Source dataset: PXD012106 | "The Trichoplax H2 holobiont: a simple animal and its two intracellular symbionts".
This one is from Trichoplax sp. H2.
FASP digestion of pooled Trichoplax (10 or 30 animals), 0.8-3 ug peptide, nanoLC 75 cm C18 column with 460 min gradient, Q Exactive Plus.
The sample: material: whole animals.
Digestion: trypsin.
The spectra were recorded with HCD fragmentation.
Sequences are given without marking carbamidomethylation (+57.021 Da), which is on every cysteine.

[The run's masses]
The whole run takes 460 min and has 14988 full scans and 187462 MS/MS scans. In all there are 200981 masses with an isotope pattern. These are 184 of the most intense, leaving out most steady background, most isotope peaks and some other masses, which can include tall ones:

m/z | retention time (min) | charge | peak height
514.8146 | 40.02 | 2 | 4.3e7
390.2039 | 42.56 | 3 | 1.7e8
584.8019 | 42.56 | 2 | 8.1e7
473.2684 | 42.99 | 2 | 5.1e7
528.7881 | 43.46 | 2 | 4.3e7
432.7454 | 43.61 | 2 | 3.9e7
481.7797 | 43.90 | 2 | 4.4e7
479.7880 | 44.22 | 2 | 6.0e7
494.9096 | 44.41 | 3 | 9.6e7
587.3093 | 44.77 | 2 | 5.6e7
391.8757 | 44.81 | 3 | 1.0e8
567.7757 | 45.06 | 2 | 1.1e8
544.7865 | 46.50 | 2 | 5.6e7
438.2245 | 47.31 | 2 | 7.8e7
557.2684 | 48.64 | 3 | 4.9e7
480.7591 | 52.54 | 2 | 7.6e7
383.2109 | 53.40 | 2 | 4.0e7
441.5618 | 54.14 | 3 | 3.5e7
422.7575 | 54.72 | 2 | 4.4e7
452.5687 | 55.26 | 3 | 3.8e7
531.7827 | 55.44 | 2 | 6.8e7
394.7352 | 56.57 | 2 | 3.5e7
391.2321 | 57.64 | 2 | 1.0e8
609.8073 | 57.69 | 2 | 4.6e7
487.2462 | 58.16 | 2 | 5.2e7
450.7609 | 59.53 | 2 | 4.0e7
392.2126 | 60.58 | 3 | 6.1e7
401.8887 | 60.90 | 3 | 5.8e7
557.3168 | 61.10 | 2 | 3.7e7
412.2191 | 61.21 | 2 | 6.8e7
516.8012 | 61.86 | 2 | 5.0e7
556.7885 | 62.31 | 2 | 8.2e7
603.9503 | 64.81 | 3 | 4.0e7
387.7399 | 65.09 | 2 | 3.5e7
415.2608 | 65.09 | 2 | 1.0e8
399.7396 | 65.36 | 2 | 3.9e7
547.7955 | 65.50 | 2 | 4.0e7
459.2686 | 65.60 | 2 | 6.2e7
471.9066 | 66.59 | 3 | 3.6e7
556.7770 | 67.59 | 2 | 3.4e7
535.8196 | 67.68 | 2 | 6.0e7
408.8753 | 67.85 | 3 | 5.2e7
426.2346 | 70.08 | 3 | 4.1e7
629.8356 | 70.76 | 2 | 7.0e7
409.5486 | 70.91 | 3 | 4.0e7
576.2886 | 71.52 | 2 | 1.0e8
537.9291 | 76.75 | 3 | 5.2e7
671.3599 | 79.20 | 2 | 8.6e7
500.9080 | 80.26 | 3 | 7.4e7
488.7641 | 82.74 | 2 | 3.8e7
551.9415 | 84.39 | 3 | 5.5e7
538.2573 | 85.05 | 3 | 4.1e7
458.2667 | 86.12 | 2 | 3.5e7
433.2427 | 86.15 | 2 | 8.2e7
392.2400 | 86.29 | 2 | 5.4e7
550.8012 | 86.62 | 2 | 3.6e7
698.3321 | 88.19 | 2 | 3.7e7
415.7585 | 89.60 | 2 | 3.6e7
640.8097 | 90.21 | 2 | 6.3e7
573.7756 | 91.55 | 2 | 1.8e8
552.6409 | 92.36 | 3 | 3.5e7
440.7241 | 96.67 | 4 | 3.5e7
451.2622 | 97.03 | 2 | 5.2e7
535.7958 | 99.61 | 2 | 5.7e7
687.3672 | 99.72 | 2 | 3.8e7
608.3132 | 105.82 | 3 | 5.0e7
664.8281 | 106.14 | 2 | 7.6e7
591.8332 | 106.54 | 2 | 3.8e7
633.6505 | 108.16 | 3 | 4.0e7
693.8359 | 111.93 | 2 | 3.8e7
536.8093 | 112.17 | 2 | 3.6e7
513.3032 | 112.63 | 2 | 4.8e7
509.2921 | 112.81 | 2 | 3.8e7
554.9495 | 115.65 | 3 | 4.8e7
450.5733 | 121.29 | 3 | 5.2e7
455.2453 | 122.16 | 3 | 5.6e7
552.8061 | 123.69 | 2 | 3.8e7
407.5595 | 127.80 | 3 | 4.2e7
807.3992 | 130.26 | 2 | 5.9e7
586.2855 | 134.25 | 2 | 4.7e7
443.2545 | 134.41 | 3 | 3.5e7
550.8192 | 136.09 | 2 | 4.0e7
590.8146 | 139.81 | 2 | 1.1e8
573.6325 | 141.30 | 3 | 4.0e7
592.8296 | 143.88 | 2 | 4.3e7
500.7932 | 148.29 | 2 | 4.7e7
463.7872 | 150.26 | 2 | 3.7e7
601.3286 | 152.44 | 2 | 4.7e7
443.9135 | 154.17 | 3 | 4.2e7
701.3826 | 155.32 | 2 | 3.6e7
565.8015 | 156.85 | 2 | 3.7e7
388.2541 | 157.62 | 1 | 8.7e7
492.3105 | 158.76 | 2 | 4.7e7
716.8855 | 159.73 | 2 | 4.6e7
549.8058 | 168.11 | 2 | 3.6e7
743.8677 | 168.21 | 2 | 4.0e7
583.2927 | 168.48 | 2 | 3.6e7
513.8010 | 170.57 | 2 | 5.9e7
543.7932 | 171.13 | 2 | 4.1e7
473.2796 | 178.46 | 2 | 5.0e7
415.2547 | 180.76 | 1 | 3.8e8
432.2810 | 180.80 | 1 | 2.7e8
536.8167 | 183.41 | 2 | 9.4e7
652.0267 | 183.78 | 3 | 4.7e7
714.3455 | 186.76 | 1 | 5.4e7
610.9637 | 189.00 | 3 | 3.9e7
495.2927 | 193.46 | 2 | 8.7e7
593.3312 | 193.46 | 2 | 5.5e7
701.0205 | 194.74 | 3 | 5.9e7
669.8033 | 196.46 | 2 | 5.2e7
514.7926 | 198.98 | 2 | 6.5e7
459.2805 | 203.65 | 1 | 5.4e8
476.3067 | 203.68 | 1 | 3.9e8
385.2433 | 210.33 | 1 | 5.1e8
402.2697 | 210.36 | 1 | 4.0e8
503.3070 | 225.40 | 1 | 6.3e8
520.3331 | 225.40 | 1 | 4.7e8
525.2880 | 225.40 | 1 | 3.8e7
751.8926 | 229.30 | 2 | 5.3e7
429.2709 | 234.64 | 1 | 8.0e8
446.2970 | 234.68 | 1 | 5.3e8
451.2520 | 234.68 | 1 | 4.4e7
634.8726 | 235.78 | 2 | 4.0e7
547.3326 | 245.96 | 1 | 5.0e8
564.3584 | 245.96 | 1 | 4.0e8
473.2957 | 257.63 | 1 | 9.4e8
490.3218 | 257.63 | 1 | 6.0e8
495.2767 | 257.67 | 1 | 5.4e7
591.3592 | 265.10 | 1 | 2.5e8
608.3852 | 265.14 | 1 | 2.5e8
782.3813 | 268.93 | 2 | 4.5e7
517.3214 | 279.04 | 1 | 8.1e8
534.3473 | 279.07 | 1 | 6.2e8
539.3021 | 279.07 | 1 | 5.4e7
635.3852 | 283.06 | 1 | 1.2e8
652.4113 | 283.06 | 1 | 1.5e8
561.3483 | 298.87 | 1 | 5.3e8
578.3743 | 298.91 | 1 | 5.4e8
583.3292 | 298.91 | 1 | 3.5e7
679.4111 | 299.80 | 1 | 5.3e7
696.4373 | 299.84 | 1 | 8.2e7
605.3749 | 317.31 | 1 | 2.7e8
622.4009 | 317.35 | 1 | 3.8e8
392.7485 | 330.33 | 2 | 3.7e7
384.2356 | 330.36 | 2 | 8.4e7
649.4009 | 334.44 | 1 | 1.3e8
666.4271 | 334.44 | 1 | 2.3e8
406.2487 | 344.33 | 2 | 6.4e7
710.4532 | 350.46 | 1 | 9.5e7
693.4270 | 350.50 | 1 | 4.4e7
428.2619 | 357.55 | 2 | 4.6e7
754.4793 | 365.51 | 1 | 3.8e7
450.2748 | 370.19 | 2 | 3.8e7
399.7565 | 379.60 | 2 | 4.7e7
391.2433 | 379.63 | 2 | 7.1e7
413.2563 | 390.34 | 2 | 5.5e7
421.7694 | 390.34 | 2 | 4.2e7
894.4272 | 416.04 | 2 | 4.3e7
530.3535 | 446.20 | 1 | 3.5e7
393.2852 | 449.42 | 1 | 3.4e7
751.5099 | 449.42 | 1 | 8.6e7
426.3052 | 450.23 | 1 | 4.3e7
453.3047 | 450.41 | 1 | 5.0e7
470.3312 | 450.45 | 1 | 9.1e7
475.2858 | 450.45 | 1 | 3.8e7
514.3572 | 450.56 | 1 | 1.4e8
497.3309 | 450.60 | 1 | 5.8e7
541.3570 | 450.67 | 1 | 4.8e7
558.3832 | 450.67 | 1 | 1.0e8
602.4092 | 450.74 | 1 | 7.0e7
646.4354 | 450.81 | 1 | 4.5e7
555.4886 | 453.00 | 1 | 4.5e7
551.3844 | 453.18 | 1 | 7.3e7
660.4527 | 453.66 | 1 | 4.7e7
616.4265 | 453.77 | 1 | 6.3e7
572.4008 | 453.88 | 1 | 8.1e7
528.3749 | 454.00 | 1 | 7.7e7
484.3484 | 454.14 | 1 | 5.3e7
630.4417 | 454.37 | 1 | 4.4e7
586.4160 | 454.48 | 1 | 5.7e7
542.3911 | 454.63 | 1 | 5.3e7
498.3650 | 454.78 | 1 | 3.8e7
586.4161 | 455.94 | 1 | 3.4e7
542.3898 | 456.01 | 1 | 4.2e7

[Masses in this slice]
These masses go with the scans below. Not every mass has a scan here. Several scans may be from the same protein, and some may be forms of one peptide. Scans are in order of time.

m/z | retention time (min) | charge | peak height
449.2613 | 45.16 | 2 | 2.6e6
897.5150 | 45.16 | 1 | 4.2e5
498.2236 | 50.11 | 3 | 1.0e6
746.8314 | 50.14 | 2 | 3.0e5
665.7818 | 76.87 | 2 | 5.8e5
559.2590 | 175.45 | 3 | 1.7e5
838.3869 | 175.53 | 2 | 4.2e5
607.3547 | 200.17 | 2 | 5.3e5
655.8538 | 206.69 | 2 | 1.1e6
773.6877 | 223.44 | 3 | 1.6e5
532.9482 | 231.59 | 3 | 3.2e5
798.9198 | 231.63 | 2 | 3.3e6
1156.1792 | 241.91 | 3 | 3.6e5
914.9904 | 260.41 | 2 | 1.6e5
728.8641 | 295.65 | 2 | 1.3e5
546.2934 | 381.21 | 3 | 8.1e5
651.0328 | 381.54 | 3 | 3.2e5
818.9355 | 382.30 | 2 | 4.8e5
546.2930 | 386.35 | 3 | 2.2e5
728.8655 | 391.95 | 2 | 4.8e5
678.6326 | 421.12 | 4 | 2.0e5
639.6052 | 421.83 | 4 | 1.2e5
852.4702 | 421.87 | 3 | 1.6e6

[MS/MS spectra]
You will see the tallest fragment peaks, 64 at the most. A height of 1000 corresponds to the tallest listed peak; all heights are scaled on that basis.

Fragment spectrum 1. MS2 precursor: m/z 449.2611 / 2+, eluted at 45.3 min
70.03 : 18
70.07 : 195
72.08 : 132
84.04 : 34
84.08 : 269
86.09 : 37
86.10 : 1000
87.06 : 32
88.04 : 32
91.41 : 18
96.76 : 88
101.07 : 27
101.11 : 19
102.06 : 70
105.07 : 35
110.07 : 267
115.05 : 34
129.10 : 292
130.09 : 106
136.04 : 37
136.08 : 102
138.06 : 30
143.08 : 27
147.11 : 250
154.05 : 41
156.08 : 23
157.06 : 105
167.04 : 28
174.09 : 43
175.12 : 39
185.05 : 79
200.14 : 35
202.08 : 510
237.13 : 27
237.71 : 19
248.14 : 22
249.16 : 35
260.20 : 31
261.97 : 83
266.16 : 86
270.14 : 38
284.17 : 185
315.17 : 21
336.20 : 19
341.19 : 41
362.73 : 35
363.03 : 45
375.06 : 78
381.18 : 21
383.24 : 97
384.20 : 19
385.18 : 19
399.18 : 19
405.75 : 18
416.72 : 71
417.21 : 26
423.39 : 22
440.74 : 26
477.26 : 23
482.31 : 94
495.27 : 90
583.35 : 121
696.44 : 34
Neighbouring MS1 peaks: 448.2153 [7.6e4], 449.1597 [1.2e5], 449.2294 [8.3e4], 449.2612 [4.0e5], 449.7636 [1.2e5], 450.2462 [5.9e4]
Candidate: SNLTVVHK
Probability: 99%
Ions assigned: immonium V (72.08); immonium K-NH3 (84.08); immonium L/I (86.10); immonium N (87.06); immonium K (101.11); immonium H (110.07); y(1)-H2O (129.10); y(1)-NH3 (130.09); y(1) (147.11); a(2) (174.09); b(2)-NH3 (185.05); b(2) (202.08); internal VH (237.13); y(2)-H2O (266.16); y(2) (284.17); b(3) (315.17); internal VVH (336.20); y(3) (383.24); b(4)-NH3 (399.18); y(7)++ (405.75); parent-NH3++ (440.74); y(4) (482.31); y(5) (583.35); y(6) (696.44)

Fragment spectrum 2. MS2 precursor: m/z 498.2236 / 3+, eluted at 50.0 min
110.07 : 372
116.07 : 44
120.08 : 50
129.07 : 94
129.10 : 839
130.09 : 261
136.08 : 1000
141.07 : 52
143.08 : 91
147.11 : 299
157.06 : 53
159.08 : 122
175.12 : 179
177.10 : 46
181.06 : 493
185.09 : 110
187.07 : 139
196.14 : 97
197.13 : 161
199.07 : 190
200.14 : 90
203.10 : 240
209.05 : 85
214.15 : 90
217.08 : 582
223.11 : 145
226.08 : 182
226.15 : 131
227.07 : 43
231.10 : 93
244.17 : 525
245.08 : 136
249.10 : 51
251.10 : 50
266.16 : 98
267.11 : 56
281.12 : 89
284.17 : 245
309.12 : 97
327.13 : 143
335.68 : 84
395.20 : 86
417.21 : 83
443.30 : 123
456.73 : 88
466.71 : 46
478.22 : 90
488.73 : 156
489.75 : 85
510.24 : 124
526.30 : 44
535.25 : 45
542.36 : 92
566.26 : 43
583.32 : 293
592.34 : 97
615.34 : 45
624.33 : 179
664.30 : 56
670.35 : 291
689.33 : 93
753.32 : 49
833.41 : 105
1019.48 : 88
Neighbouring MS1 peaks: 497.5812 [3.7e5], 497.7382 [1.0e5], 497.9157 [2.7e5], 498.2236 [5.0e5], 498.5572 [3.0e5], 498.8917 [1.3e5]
Candidate: ENTEGEYSGIEHK
Probability: 99%
Ions assigned: immonium H (110.07); y(1)-H2O (129.10); y(1)-NH3 (130.09); immonium Y (136.08); y(1) (147.11); b(2)-H2O (226.08); b(2)-NH3 (227.07); y(2)-H2O (266.16); y(2) (284.17); b(3)-H2O (327.13); y(6)++ (335.68); y(3)-H2O (395.20); y(7)++ (417.21); y(9)++ (510.24); y(4) (526.30); y(10)-NH3++ (566.26); y(5) (583.32); y(6) (670.35); y(7) (833.41); y(9) (1019.48)

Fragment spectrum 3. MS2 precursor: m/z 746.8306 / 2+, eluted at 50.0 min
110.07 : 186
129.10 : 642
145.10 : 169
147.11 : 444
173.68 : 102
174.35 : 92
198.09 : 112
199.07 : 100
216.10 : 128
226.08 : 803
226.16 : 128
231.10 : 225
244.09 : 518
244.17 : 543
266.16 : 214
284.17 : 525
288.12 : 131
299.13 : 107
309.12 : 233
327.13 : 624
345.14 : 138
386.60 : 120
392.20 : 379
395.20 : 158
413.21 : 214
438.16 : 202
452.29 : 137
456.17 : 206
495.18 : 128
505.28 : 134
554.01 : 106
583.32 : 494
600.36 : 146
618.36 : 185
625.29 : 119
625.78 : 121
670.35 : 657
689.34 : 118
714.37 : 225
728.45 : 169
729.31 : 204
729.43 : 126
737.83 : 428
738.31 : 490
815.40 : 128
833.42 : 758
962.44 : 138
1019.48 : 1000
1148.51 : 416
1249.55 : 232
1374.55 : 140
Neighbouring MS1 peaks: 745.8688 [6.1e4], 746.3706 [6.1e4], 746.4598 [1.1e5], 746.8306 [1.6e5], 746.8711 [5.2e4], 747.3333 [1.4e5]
The same neutral mass as scan 2, at another charge and at about the same time. The peaks in common include that scan's y(1), y(2), y(5), y(6), y(7) and y(9).
Candidate: ENTEGEYSGIEHK
Probability: 99%
Ions assigned: immonium H (110.07); y(1)-H2O (129.10); y(1) (147.11); a(2) (216.10); b(2)-H2O (226.08); internal TE (231.10); b(2) (244.09); y(2)-H2O (266.16); y(2) (284.17); internal TEG (288.12); b(3)-H2O (327.13); b(3) (345.14); y(3)-H2O (395.20); y(3) (413.21); b(4)-H2O (456.17); y(5) (583.32); y(11)++ (625.29); y(6) (670.35); parent-H2O++ (737.83); parent-NH3++ (738.31); y(7)-H2O (815.40); y(7) (833.42); y(9) (1019.48); y(10) (1148.51); y(11) (1249.55)

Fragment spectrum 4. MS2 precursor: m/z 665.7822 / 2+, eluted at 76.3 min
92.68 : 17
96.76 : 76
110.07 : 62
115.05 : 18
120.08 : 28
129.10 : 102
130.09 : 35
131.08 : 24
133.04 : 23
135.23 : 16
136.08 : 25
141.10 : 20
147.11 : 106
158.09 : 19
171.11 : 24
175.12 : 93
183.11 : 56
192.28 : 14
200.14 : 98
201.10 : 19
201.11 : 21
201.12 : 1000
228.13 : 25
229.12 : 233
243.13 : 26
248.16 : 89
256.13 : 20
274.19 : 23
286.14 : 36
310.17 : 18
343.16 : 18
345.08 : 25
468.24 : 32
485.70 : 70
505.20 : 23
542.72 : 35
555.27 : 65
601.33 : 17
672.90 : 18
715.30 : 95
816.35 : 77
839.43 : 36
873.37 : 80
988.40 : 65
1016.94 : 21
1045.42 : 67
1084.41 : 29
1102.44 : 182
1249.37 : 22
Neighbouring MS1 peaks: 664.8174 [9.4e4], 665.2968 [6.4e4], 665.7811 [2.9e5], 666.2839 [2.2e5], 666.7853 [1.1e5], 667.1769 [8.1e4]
Candidate: DLGGN[Deamidated]GTCSGYTK
Probability: 99%
Ions assigned: internal GG (115.05); y(1)-H2O (129.10); y(1)-NH3 (130.09); immonium C(cam) (133.04); immonium Y (136.08); y(1) (147.11); internal LG (171.11); a(2) (201.12); internal LGG (228.13); b(2) (229.12); y(2) (248.16); b(3) (286.14); b(4) (343.16); y(4) (468.24); y(9)-H2O++ (485.70); y(11)-H2O++ (542.72); y(5) (555.27); y(6) (715.30); y(7) (816.35); y(8) (873.37); y(9) (988.40); y(10) (1045.42); y(11) (1102.44)

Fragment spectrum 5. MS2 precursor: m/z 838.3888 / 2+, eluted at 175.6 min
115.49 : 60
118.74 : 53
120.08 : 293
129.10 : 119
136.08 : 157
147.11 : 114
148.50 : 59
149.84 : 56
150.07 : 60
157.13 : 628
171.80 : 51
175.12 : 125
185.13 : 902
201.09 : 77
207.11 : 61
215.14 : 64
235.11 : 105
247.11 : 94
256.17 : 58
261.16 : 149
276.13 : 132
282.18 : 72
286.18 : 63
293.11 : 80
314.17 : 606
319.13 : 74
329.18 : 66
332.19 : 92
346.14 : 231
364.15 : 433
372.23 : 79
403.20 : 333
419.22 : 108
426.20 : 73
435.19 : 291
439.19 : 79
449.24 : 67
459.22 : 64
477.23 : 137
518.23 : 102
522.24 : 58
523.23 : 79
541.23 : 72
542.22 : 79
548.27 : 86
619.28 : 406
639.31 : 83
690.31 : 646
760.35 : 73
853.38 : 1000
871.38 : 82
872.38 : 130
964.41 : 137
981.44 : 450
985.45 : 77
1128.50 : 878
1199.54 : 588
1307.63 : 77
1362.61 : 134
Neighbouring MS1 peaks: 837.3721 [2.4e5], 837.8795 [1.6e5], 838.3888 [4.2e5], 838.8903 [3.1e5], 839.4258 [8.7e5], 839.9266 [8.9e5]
Candidate: LAEYAFQYATDNNR
Probability: 99%
Ions assigned: immonium F (120.08); immonium Y (136.08); a(2) (157.13); y(1) (175.12); b(2) (185.13); internal AE (201.09); internal YA-CO (207.11); internal YA (235.11); internal FQ (276.13); a(3) (286.18); internal EY (293.11); b(3) (314.17); internal AEY-H2O (346.14); internal AEY (364.15); y(3) (403.20); internal AEYA (435.19); a(4) (449.24); b(4)-H2O (459.22); b(4) (477.23); y(4) (518.23); b(5) (548.27); y(5) (619.28); y(6) (690.31); y(7) (853.38); y(8)-NH3 (964.41); y(8) (981.44); y(9) (1128.50); y(10) (1199.54); y(11) (1362.61)

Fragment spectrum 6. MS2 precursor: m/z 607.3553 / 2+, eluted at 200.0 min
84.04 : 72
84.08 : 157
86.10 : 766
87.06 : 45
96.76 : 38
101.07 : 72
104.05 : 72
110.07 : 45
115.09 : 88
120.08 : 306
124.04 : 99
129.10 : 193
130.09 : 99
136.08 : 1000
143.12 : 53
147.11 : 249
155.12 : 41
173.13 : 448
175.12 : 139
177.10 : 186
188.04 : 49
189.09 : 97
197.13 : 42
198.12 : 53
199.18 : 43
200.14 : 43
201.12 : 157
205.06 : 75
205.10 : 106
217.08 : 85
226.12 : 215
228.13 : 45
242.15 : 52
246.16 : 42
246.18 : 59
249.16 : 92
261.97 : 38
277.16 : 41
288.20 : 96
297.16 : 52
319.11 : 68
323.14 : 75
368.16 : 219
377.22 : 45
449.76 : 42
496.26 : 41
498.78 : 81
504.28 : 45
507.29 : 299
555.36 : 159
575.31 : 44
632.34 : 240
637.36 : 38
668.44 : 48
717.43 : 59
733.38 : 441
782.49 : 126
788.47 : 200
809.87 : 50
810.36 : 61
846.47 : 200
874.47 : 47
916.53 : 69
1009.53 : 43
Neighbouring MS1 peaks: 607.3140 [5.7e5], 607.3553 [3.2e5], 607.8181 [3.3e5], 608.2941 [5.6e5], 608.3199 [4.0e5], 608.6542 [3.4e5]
Candidate: LSPQALNIMVK
Probability: 99%
Ions assigned: immonium Q-NH3 (84.04); immonium K-NH3 (84.08); immonium L/I (86.10); immonium N (87.06); immonium Q (101.07); immonium M (104.05); y(1)-H2O (129.10); y(1)-NH3 (130.09); y(1) (147.11); a(2) (173.13); b(2) (201.12); y(2) (246.18); internal PQA (297.16); y(3) (377.22); y(9)-NH3++ (498.78); y(9)++ (507.29); internal PQALNI (637.36); y(6) (717.43); y(7) (788.47); y(8) (916.53)
Probably mixed in: GFYLTGASELR/2 at m/z 607.31, with y(1) (175.12); b(2) (205.10); y(2) (288.20); b(3) (368.16); y(4) (504.28); y(5) (575.31); y(6) (632.34); y(7) (733.38); y(8) (846.47); y(9) (1009.53)

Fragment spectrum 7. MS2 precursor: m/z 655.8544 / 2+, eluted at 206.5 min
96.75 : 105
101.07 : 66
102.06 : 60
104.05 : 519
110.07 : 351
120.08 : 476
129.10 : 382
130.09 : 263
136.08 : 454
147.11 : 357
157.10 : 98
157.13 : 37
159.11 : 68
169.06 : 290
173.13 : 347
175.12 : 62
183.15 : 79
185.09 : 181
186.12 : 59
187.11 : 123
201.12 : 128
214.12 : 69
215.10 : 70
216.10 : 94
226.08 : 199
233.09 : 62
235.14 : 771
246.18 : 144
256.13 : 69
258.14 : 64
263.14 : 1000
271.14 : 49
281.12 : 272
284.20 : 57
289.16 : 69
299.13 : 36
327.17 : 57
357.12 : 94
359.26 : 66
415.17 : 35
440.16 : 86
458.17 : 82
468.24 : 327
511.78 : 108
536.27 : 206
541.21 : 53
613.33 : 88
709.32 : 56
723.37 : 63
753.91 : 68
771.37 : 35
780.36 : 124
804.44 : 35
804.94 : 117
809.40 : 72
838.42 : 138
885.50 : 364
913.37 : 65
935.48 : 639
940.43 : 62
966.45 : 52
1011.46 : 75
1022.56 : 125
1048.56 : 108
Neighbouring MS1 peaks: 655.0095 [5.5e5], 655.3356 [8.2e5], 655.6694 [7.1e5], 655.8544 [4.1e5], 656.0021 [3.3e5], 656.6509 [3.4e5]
Candidate: YVIPSAAFESVK
Probability: 90%
Ions assigned: immonium E (102.06); immonium F (120.08); y(1)-H2O (129.10); y(1)-NH3 (130.09); immonium Y (136.08); y(1) (147.11); internal PS-CO (157.10); internal SV-CO (159.11); internal PS (185.09); internal SV (187.11); a(2) (235.14); y(2) (246.18); internal PSA (256.13); b(2) (263.14); internal PSAA (327.17); y(9)++ (468.24); b(6)-H2O (613.33); y(8) (838.42); y(9) (935.48); y(10) (1048.56)

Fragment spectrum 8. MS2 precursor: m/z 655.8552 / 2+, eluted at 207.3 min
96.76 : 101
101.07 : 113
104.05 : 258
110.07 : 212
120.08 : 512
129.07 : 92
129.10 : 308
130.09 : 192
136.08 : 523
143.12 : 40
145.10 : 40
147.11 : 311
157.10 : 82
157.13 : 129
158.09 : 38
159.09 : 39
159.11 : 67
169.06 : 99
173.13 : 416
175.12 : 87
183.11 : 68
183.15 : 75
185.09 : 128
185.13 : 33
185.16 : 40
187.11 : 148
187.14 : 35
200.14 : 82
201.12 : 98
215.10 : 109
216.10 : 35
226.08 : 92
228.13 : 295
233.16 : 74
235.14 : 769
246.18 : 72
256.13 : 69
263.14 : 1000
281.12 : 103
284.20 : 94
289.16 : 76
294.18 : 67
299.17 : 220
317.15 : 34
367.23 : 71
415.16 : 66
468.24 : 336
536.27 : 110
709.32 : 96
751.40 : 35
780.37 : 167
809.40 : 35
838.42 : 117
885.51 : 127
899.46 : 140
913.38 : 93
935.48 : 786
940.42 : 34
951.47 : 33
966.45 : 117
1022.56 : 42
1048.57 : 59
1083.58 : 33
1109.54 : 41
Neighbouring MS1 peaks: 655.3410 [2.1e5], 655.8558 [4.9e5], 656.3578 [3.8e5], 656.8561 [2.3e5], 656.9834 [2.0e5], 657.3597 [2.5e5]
Same precursor as scan 7. Shared peaks include scan 7's b(2), y(1), y(2), y(9), y(9)++ and y(10).
Candidate: YVIPSAAFESVK
Probability: 99%
Ions assigned: immonium F (120.08); y(1)-H2O (129.10); y(1)-NH3 (130.09); immonium Y (136.08); y(1) (147.11); internal PS-CO (157.10); internal SV-CO (159.11); internal PS (185.09); internal SV (187.11); a(2) (235.14); y(2) (246.18); internal PSA (256.13); b(2) (263.14); y(9)++ (468.24); y(7) (751.40); y(9) (935.48); y(10) (1048.57)

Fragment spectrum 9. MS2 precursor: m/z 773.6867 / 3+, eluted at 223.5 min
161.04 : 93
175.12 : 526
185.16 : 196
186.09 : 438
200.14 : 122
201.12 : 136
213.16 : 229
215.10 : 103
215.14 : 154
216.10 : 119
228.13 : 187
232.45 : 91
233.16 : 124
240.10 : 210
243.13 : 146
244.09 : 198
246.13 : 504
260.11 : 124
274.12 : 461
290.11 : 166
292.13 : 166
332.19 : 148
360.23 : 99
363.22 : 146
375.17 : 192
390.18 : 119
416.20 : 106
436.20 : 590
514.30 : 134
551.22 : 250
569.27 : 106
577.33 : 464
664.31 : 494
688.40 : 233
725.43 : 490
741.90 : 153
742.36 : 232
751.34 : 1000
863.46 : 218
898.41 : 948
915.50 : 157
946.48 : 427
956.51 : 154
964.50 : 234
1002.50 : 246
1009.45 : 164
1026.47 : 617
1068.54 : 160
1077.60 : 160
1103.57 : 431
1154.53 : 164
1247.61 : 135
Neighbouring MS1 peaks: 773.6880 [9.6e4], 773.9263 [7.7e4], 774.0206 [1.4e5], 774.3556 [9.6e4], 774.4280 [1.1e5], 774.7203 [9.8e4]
Candidate: CLTQSGIAGNYQQFSLDTCR
Probability: 99%
Ions assigned: y(1) (175.12); internal SL (201.12); internal LT (215.14); internal QS (216.10); a(2) (246.13); b(2) (274.12); internal YQ (292.13); b(3) (375.17); y(3) (436.20); y(4) (551.22); y(5) (664.31); b(7)-H2O (742.36); y(6) (751.34); y(7) (898.41); y(8)-NH3 (1009.45); y(8) (1026.47); y(9) (1154.53)

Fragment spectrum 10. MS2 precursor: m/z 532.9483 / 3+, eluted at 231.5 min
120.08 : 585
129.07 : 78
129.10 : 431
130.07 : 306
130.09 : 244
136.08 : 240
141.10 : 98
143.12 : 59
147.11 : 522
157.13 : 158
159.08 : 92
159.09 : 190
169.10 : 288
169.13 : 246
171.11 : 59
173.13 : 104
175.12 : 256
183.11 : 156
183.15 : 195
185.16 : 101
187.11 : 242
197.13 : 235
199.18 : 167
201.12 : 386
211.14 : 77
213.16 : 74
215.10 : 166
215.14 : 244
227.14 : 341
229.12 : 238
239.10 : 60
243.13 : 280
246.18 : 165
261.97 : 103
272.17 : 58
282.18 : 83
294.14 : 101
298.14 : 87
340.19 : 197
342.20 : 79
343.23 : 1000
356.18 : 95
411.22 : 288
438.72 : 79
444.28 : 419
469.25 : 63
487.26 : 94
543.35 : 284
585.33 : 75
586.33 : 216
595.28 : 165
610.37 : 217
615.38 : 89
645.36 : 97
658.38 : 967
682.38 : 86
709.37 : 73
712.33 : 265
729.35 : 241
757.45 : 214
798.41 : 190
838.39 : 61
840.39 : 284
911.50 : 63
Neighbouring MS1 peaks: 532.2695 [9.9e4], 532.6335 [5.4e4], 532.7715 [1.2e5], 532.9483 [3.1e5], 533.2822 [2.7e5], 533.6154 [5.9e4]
Candidate: APIEWDQVDVTPVK
Probability: 99%
Ions assigned: y(1)-H2O (129.10); y(1)-NH3 (130.09); a(2) (141.10); y(1) (147.11); immonium W (159.09); b(2) (169.10); y(2) (246.18); b(3) (282.18); internal PIE (340.19); y(3) (343.23); b(4) (411.22); y(4) (444.28); y(5) (543.35); y(6) (658.38); b(6) (712.33); y(7) (757.45); b(7) (840.39)

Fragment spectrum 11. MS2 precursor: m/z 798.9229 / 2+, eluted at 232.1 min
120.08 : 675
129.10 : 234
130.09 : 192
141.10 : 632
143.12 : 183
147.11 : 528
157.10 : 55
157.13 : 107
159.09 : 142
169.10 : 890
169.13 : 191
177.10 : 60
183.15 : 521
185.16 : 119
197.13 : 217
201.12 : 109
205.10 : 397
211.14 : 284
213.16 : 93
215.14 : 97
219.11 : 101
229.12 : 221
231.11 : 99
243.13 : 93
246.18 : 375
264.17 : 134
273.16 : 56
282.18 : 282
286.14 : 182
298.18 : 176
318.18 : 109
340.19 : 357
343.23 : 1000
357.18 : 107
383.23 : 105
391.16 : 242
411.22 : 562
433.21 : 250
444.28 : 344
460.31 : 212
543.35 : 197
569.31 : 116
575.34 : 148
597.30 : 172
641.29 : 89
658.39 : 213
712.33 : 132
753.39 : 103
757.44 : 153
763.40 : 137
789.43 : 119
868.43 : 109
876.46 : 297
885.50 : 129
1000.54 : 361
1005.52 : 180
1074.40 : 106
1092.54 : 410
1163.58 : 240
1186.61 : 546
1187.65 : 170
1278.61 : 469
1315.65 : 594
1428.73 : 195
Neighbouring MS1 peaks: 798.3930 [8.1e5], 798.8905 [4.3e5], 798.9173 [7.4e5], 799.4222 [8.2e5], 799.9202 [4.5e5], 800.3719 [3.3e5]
Same neutral mass as scan 10, in a different charge state. Recurring here: that scan's b(4), b(6), y(1), y(2), y(3), y(4), y(5) and y(7).
Candidate: APIEWDQVDVTPVK
Probability: 90%
Ions assigned: y(1)-H2O (129.10); y(1)-NH3 (130.09); a(2) (141.10); y(1) (147.11); immonium W (159.09); b(2) (169.10); internal PV-CO (169.13); internal PI-CO (183.15); internal PV (197.13); internal VT (201.12); internal PI (211.14); internal IE-CO (215.14); internal IE (243.13); y(2) (246.18); b(3)-H2O (264.17); b(3) (282.18); internal VTP (298.18); internal PIE (340.19); y(3) (343.23); a(4) (383.23); b(4) (411.22); y(4) (444.28); y(5) (543.35); a(5) (569.31); b(5) (597.30); internal PIEWD (641.29); b(6) (712.33); y(7) (757.44); y(13)++ (763.40); y(8) (885.50); y(9) (1000.54); y(10) (1186.61); y(11) (1315.65); y(12) (1428.73)
Probably mixed in: FGIDASESDVDTIVK/2 at m/z 798.39, with b(2) (205.10); b(3) (318.18); b(4) (433.21); y(4) (460.31); y(5) (575.34); y(7) (789.43); y(8) (876.46); y(9) (1005.52); y(10) (1092.54); y(11) (1163.58); y(12) (1278.61)

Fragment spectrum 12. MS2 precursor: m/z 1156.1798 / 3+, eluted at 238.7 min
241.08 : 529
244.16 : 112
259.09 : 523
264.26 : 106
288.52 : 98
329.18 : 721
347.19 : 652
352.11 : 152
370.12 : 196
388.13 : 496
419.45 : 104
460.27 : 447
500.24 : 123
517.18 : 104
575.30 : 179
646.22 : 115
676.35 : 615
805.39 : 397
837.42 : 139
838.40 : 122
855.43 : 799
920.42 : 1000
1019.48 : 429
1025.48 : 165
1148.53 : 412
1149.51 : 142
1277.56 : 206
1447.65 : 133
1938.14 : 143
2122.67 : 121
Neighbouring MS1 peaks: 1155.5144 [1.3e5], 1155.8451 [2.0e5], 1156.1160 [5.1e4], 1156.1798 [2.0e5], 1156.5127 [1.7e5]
Candidate: no reliable match

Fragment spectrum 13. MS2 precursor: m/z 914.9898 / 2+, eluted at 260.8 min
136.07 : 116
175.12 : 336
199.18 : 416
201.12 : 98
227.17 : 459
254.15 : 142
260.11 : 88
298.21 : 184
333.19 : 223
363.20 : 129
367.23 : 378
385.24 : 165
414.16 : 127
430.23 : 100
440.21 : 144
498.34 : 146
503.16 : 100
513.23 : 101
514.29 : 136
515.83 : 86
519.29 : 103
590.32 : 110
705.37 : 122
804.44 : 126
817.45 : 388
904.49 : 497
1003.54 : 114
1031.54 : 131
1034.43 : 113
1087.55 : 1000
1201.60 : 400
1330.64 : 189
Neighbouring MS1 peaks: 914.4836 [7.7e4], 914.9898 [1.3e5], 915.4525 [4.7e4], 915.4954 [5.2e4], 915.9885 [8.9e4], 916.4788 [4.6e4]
Candidate: not identified

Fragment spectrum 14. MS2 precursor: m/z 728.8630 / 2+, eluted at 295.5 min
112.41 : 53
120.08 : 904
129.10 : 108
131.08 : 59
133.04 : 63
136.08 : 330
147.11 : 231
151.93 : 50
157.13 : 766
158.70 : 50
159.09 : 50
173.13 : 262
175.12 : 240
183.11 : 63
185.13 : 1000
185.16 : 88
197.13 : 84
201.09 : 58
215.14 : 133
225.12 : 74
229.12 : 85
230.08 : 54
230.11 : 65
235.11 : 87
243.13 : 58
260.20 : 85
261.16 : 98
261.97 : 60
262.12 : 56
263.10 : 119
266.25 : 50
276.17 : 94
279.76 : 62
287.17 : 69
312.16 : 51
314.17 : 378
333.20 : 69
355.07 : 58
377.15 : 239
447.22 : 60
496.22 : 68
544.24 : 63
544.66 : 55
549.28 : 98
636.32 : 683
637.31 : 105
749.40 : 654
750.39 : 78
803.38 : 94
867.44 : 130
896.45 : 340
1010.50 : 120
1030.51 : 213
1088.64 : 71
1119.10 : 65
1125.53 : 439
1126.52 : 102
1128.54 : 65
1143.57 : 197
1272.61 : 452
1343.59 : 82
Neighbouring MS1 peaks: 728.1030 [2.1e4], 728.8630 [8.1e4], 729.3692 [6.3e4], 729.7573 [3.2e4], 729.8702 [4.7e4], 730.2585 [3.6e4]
Candidate: IAFDNFISCITR
Probability: 99%
Ions assigned: immonium F (120.08); immonium C(cam) (133.04); a(2) (157.13); y(1) (175.12); b(2) (185.13); internal IT-H2O (197.13); internal IT (215.14); internal DN (230.08); internal FD-CO (235.11); internal FI (261.16); internal NF (262.12); internal FD (263.10); y(2) (276.17); internal FDN (377.15); b(4) (447.22); b(5)-NH3 (544.24); y(4) (549.28); y(5) (636.32); y(6) (749.40); y(8) (1010.50); y(9) (1125.53); y(10) (1272.61)

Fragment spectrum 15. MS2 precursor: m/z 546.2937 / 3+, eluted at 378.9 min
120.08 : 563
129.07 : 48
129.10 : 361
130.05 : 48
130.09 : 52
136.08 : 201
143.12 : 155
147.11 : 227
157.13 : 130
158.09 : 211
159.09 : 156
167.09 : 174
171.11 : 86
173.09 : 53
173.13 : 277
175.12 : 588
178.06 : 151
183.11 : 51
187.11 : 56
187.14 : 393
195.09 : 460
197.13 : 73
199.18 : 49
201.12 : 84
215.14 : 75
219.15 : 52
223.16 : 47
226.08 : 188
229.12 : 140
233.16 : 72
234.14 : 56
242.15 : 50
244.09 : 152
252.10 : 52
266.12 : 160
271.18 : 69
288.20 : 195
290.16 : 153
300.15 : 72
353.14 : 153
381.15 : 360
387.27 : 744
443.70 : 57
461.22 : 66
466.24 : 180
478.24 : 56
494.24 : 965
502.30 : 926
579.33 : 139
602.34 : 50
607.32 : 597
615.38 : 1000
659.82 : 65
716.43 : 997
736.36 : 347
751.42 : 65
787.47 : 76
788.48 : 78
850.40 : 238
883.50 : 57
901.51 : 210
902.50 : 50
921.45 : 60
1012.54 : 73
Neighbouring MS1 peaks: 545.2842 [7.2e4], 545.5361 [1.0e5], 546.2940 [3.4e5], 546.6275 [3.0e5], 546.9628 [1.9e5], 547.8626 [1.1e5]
Candidate: GHADLIENATLDVIR
Probability: 99%
Ions assigned: y(1)-NH3 (158.09); a(2) (167.09); internal AT (173.09); y(1) (175.12); internal TL-CO (187.14); b(2) (195.09); internal TL-H2O (197.13); internal DL-CO (201.12); internal TL (215.14); internal EN-H2O (226.08); internal DL (229.12); internal EN (244.09); b(3) (266.12); y(2)-NH3 (271.18); y(2) (288.20); internal ADL (300.15); b(4) (381.15); y(3) (387.27); b(9)++ (461.22); a(5) (466.24); b(5) (494.24); y(4) (502.30); a(6) (579.33); b(6) (607.32); y(5) (615.38); y(6) (716.43); b(7) (736.36); y(7) (787.47); b(8) (850.40); y(8)-H2O (883.50); y(8) (901.51); b(9) (921.45); y(9)-H2O (1012.54)

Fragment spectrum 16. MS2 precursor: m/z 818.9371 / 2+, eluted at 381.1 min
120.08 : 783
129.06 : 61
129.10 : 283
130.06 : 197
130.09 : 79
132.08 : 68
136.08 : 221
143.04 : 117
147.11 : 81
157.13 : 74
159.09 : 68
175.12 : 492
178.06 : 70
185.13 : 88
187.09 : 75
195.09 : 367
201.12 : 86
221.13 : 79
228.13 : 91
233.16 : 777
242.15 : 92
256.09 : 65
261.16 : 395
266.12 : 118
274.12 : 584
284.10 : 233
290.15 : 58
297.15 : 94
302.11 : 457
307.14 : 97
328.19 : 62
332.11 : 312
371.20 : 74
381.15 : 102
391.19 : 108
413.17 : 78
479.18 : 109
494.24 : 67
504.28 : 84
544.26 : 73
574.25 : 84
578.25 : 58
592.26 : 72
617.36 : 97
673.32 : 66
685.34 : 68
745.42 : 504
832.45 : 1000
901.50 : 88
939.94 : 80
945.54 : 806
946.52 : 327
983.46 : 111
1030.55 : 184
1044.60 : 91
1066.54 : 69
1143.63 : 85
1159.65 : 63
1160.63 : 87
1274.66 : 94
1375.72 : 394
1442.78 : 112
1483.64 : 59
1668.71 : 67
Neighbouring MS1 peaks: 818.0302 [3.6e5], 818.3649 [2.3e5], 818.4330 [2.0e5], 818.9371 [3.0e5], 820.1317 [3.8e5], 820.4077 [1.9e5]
The same neutral mass as scan 15, at another charge, but 2 min later. The peaks in common include scan 15's b(2), b(3), b(4), b(5), y(1) and y(8).
Candidate: GHADLIENATLDVIR
Probability: 90%
Ions assigned: y(1) (175.12); b(2) (195.09); b(3) (266.12); b(4) (381.15); b(5) (494.24); y(8) (901.50); y(9) (1030.55); y(10) (1143.63); y(13) (1442.78)
Probably mixed in: LFTDDVLSGALLTDR/2 at m/z 818.43, with b(2) (261.16); y(2) (290.15); y(3) (391.19); y(4) (504.28); b(5) (592.26); y(5) (617.36); y(7) (745.42); y(8) (832.45); y(9) (945.54); y(10) (1044.60); y(12) (1274.66)

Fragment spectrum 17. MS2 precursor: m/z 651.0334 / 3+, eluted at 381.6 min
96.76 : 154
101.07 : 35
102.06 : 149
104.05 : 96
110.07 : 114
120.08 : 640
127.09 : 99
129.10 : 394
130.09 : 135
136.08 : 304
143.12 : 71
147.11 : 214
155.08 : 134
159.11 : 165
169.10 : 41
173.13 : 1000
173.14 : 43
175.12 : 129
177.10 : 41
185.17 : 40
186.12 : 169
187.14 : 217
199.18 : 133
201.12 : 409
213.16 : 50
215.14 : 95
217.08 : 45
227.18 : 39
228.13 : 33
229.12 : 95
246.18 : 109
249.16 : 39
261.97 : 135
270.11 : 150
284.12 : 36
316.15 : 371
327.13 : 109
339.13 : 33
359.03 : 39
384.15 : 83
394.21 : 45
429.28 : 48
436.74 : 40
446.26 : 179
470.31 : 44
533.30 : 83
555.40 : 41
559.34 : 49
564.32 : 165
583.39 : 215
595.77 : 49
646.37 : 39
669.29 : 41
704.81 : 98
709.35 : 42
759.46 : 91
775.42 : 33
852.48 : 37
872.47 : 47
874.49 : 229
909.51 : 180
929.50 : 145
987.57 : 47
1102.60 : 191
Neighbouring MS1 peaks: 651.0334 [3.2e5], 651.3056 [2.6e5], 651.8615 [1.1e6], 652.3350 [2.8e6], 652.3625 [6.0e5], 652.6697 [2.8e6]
Candidate: RVTLIPGDGIGPEISEAVK
Probability: 99%
Ions assigned: immonium E (102.06); b(2)-NH3++ (120.08); y(1)-H2O (129.10); y(1)-NH3 (130.09); y(1) (147.11); y(3)++ (159.11); internal GIG (228.13); y(2) (246.18); internal PGD (270.11); internal GPE (284.12); internal PGDG (327.13); y(8)++ (436.74); y(4) (446.26); b(4) (470.31); y(5) (533.30); a(5) (555.40); b(5) (583.39); y(6) (646.37); y(7) (775.42); b(8) (852.48); y(8) (872.47); b(9) (909.51); y(9) (929.50)
Probably mixed in: SLDLDSIIAEVK/2 at m/z 651.86, with b(2) (201.12); b(3) (316.15); y(5) (559.34); y(7) (759.46); y(8) (874.49); y(9) (987.57); y(10) (1102.60)

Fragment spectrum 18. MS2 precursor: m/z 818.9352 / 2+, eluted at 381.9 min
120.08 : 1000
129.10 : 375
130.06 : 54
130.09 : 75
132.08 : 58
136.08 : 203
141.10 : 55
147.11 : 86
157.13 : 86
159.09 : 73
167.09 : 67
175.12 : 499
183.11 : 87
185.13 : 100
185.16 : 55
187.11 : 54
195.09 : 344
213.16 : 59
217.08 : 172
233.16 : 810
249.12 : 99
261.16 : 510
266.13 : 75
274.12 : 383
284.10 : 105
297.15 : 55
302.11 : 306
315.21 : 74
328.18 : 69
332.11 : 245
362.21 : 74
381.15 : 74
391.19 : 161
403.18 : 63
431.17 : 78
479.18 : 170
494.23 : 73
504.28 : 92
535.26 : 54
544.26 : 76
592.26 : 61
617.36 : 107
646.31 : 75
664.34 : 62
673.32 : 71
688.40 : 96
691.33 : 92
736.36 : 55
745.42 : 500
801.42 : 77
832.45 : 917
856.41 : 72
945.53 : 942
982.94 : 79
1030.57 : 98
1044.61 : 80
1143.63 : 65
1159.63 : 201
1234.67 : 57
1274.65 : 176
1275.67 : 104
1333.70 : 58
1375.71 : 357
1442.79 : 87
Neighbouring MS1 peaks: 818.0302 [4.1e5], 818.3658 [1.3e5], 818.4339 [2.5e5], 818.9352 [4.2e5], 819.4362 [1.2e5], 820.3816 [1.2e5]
Candidate: LFTDDVLSGALLTDR picked at isotope +1
Probability: 90%
Ions assigned: immonium F (120.08); internal AL-CO (157.13); y(1) (175.12); internal AL (185.13); internal VL-CO (185.16); internal VL (213.16); internal TD (217.08); a(2) (233.16); internal FT (249.12); b(2) (261.16); internal DVL (328.18); internal TDD (332.11); b(3) (362.21); y(3) (391.19); internal TDDV (431.17); internal FTDD (479.18); y(4) (504.28); b(5) (592.26); y(5) (617.36); b(6)-H2O (673.32); y(6) (688.40); b(6) (691.33); y(7) (745.42); y(8) (832.45); y(9) (945.53); y(10) (1044.61); y(11) (1159.63); y(12) (1274.65); y(13) (1375.71)

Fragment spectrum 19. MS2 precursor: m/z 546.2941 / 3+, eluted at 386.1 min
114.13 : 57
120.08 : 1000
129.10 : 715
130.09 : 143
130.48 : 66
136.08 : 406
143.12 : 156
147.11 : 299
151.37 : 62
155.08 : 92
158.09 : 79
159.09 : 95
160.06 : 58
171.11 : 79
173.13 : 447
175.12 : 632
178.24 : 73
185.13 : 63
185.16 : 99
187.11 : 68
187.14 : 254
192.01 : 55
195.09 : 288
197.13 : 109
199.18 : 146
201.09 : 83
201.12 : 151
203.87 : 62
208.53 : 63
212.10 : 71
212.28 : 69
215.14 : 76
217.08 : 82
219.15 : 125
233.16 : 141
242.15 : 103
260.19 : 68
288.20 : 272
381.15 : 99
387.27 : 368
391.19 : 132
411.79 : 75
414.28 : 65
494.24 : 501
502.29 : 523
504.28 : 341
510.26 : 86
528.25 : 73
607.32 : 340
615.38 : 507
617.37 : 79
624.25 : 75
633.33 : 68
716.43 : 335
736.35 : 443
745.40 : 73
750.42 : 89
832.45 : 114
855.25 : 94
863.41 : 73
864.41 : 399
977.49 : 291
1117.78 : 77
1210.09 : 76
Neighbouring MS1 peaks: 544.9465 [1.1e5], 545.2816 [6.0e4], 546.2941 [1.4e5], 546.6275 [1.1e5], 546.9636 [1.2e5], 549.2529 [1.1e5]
Same neutral mass as scan 16, at another charge, but 5 min later. Shared peaks include that scan's b(2), b(4), b(5) and y(1).
Candidate: GHADLIENATLDVIR
Probability: 99%
Ions assigned: y(1)-NH3 (158.09); y(1) (175.12); b(2) (195.09); y(2) (288.20); b(4) (381.15); y(3) (387.27); b(5) (494.24); y(4) (502.29); b(6) (607.32); y(5) (615.38); y(6) (716.43); b(7) (736.35)

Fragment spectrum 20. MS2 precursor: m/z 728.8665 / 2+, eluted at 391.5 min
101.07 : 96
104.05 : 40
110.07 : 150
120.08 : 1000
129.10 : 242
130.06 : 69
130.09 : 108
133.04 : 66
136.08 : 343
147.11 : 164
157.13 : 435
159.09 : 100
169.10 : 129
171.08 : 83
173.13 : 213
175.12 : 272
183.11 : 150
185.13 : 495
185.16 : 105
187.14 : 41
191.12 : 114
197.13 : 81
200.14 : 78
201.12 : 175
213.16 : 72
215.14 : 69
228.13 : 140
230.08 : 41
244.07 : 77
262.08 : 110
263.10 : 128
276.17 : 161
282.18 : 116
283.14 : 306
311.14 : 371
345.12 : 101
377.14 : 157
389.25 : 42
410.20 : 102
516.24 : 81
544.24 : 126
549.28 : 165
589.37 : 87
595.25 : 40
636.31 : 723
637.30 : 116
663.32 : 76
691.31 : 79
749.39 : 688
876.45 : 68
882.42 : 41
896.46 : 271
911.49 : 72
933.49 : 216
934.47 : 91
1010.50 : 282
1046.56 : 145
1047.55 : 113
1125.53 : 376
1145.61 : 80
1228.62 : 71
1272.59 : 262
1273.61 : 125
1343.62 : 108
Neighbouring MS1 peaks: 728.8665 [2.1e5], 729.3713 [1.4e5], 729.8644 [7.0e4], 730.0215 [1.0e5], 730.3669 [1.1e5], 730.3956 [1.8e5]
The same precursor as scan 14, but 96 min later. Shared peaks include that scan's y(1), y(2), y(4), y(5), y(6), y(8), y(9) and y(10).
Candidate: IAFDNFISCITR
Probability: 99%
Ions assigned: immonium F (120.08); immonium C(cam) (133.04); a(2) (157.13); internal IS-CO (173.13); y(1) (175.12); internal IS-H2O (183.11); b(2) (185.13); internal IT-CO (187.14); internal IT-H2O (197.13); internal IS (201.12); internal IT (215.14); internal DN (230.08); internal FD (263.10); y(2) (276.17); internal FDN (377.14); y(3) (389.25); b(5)-NH3 (544.24); y(4) (549.28); y(5) (636.31); y(11)-H2O++ (663.32); b(6)-NH3 (691.31); y(6) (749.39); y(7) (896.46); y(8) (1010.50); y(9) (1125.53); y(10) (1272.59)

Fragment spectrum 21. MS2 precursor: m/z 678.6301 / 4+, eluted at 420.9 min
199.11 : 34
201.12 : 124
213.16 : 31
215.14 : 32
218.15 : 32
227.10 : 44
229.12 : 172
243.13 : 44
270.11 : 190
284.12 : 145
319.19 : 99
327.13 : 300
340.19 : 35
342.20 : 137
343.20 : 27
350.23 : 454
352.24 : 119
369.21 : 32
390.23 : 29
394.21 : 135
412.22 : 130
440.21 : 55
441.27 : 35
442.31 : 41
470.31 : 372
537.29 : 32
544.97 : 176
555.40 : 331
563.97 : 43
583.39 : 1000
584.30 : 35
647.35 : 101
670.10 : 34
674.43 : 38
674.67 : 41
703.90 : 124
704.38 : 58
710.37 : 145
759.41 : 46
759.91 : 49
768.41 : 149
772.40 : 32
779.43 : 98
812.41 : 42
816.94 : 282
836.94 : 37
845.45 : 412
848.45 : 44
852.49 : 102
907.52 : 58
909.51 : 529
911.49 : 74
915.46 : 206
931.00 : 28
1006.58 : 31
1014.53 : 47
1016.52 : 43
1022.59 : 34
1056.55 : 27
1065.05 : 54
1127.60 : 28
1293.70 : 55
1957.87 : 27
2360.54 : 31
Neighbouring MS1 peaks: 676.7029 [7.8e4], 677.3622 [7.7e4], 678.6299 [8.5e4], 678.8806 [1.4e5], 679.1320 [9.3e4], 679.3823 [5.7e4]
Relative to scan 17, the neutral mass is about 760.41 Da heavier. Shared peaks include that scan's b(4), b(5), b(8) and b(9). Shifted by that mass, divided by the ion's charge: that scan's y(1) to 907.52 (y(8) here), y(2) to 1006.58 (y(9) here), y(5) to 1293.70 (y(12) here), y(8)++ to 816.94 (y(15)++ here).
Candidate: RVTLIPGDGIGPEISEAVKEIFATAK
Probability: 99%
Ions assigned: internal PE-CO (199.11); y(2)-NH3 (201.12); internal TL (215.14); y(2) (218.15); internal PE (227.10); internal EI (243.13); internal PGD (270.11); internal GPE (284.12); y(3) (319.19); internal PGDG (327.13); internal PEI (340.19); y(4) (390.23); internal PGDGI (440.21); a(4) (442.31); b(4) (470.31); y(5) (537.29); y(15)+++ (544.97); a(5) (555.40); y(16)+++ (563.97); b(5) (583.39); y(12)++ (647.35); y(13)++ (703.90); y(21)+++ (710.37); y(14)-H2O++ (759.41); y(14)-NH3++ (759.91); y(14)++ (768.41); y(7) (779.43); y(15)++ (816.94); y(16)-NH3++ (836.94); y(16)++ (845.45); b(8) (852.49); y(8) (907.52); b(9) (909.51); y(9) (1006.58); y(20)++ (1016.52); b(10) (1022.59); y(21)-NH3++ (1056.55); y(21)++ (1065.05); y(12) (1293.70)

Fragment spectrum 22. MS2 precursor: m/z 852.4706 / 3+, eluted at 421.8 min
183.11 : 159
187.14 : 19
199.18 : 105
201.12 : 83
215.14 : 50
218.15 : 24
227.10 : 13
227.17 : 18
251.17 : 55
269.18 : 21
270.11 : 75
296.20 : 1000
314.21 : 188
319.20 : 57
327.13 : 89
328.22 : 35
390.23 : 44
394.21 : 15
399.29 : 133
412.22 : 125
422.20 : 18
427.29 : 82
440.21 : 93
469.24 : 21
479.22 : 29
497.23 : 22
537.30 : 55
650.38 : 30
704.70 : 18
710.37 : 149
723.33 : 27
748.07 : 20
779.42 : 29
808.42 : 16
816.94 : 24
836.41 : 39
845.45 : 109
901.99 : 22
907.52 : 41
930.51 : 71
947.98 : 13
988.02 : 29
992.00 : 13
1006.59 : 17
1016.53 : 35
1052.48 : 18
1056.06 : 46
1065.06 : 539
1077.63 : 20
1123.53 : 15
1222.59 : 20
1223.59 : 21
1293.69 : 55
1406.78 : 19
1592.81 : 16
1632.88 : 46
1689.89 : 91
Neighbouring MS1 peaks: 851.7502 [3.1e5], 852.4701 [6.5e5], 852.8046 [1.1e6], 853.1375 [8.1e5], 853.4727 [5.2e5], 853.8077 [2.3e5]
Compared with scan 21, this peptide measures about 156.10 Da lighter. Shared peaks include that scan's y(7), y(8), y(9), y(12), y(15)++, y(16)++, y(20)++ and y(21)++. Moved by the same mass: that scan's b(4) to 314.21 (b(3) here), b(5) to 427.29 (b(4) here).
Candidate: VTLIPGDGIGPEISEAVKEIFATAK
Probability: 99%
Ions assigned: b(2)-H2O (183.11); internal TL-CO (187.14); internal LI-CO (199.18); b(2) (201.12); internal TL (215.14); y(2) (218.15); internal PE (227.10); internal LI (227.17); internal PGD (270.11); b(3)-H2O (296.20); b(3) (314.21); y(3) (319.20); internal PGDG (327.13); internal TLI (328.22); y(4) (390.23); a(4) (399.29); b(4) (427.29); internal PGDGI (440.21); internal PGDGIG (497.23); y(5) (537.30); y(6) (650.38); y(22)+++ (748.07); y(7) (779.42); y(15)++ (816.94); y(16)++ (845.45); y(17)++ (901.99); y(8) (907.52); y(18)++ (930.51); y(19)++ (988.02); y(9) (1006.59); y(20)++ (1016.53); y(21)-H2O++ (1056.06); y(21)++ (1065.06); y(10) (1077.63); y(12) (1293.69); y(13) (1406.78); y(15) (1632.88); y(16) (1689.89)

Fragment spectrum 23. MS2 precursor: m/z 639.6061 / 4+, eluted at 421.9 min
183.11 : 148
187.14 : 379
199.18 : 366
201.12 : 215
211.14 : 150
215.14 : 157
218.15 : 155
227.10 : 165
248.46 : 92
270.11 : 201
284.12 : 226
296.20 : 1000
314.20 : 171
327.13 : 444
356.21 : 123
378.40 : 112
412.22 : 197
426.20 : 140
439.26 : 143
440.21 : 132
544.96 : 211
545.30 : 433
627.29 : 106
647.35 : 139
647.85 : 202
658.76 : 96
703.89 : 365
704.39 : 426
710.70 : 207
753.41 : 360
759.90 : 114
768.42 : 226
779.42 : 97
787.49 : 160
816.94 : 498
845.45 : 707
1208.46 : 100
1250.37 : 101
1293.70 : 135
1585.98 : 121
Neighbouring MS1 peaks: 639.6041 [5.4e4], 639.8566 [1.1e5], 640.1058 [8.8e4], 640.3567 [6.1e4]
The same neutral mass as scan 22, at another charge and at about the same time. The peaks in common include that scan's b(2), b(3), y(2), y(7), y(12), y(15)++ and y(16)++.
Candidate: VTLIPGDGIGPEISEAVKEIFATAK
Probability: 90%
Ions assigned: b(2)-H2O (183.11); internal TL-CO (187.14); b(2) (201.12); internal IP (211.14); internal TL (215.14); y(2) (218.15); internal PE (227.10); internal PGD (270.11); internal GPE (284.12); b(3)-H2O (296.20); b(3) (314.20); internal PGDG (327.13); internal PGDGI (440.21); y(15)+++ (544.96); internal PEISEA (627.29); y(12)++ (647.35); y(12)++ isotope (647.85); y(13)++ (703.89); y(13)++ isotope (704.39); b(8) (753.41); y(14)-NH3++ (759.90); y(14)++ (768.42); y(7) (779.42); y(15)++ (816.94); y(16)++ (845.45); y(12) (1293.70)

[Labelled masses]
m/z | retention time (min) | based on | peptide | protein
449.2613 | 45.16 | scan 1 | SNLTVVHK | Isocitrate dehydrogenase [NAD] subunit, mitochondrial (B3RSJ1)
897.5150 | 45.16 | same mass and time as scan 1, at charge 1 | SNLTVVHK | Isocitrate dehydrogenase [NAD] subunit, mitochondrial (B3RSJ1)
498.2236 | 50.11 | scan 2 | ENTEGEYSGIEHK | Isocitrate dehydrogenase [NAD] subunit, mitochondrial (B3RSJ1)
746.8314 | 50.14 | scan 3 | ENTEGEYSGIEHK | Isocitrate dehydrogenase [NAD] subunit, mitochondrial (B3RSJ1)
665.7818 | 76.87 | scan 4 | DLGGN[Deamidated]GTCSGYTK | Isocitrate dehydrogenase [NAD] subunit, mitochondrial (B3RSJ1)
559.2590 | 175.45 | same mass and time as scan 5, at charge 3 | LAEYAFQYATDNNR | Isocitrate dehydrogenase [NAD] subunit, mitochondrial (B3RSJ1)
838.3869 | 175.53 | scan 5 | LAEYAFQYATDNNR | Isocitrate dehydrogenase [NAD] subunit, mitochondrial (B3RSJ1)
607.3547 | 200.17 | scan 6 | LSPQALNIMVK | EF-hand domain-containing protein (B3RQS3)
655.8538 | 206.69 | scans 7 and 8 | YVIPSAAFESVK | Isocitrate dehydrogenase [NAD] subunit, mitochondrial (B3RSJ1)
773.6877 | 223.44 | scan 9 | CLTQSGIAGNYQQFSLDTCR | EF-hand domain-containing protein (B3RQS3)
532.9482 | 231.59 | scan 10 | APIEWDQVDVTPVK | Isocitrate dehydrogenase [NAD] subunit, mitochondrial (B3RSJ1)
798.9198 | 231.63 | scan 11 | APIEWDQVDVTPVK | Isocitrate dehydrogenase [NAD] subunit, mitochondrial (B3RSJ1)
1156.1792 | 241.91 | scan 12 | no label | -
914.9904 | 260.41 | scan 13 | no label | -
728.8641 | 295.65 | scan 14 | IAFDNFISCITR | EF-hand domain-containing protein (B3RQS3)
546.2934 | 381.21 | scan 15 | GHADLIENATLDVIR | Isocitrate dehydrogenase [NAD] subunit, mitochondrial (B3RSJ1)
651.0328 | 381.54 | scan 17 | RVTLIPGDGIGPEISEAVK | Isocitrate dehydrogenase [NAD] subunit, mitochondrial (B3RSJ1)
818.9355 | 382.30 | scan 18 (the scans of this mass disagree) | LFTDDVLSGALLTDR picked at isotope +1 | Fatty acid synthase (B3S912)
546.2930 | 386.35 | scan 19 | GHADLIENATLDVIR | Isocitrate dehydrogenase [NAD] subunit, mitochondrial (B3RSJ1)
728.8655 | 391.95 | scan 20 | IAFDNFISCITR | EF-hand domain-containing protein (B3RQS3)
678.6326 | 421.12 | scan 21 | RVTLIPGDGIGPEISEAVKEIFATAK | Isocitrate dehydrogenase [NAD] subunit, mitochondrial (B3RSJ1)
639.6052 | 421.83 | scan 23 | VTLIPGDGIGPEISEAVKEIFATAK | Isocitrate dehydrogenase [NAD] subunit, mitochondrial (B3RSJ1)
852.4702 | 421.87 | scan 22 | VTLIPGDGIGPEISEAVKEIFATAK | Isocitrate dehydrogenase [NAD] subunit, mitochondrial (B3RSJ1)

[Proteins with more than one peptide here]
- Scans 1, 2, 3, 4, 5, 7, 8, 10, 11, 15, 16, 17, 19, 21, 22 and 23: 10 peptides of Isocitrate dehydrogenase [NAD] subunit, mitochondrial (TRIADDRAFT_54615, B3RSJ1, Trichoplax adhaerens). These scans cover residues 50-89, 95-106, 164-176, 196-217, 339-353 and 361-373 of its 383 residues.
- Scans 6, 9, 14 and 20: 3 peptides of EF-hand domain-containing protein (TRIADDRAFT_22435, B3RQS3, Trichoplax adhaerens). These scans cover residues 25-44, 104-114 and 122-133 of its 167 residues.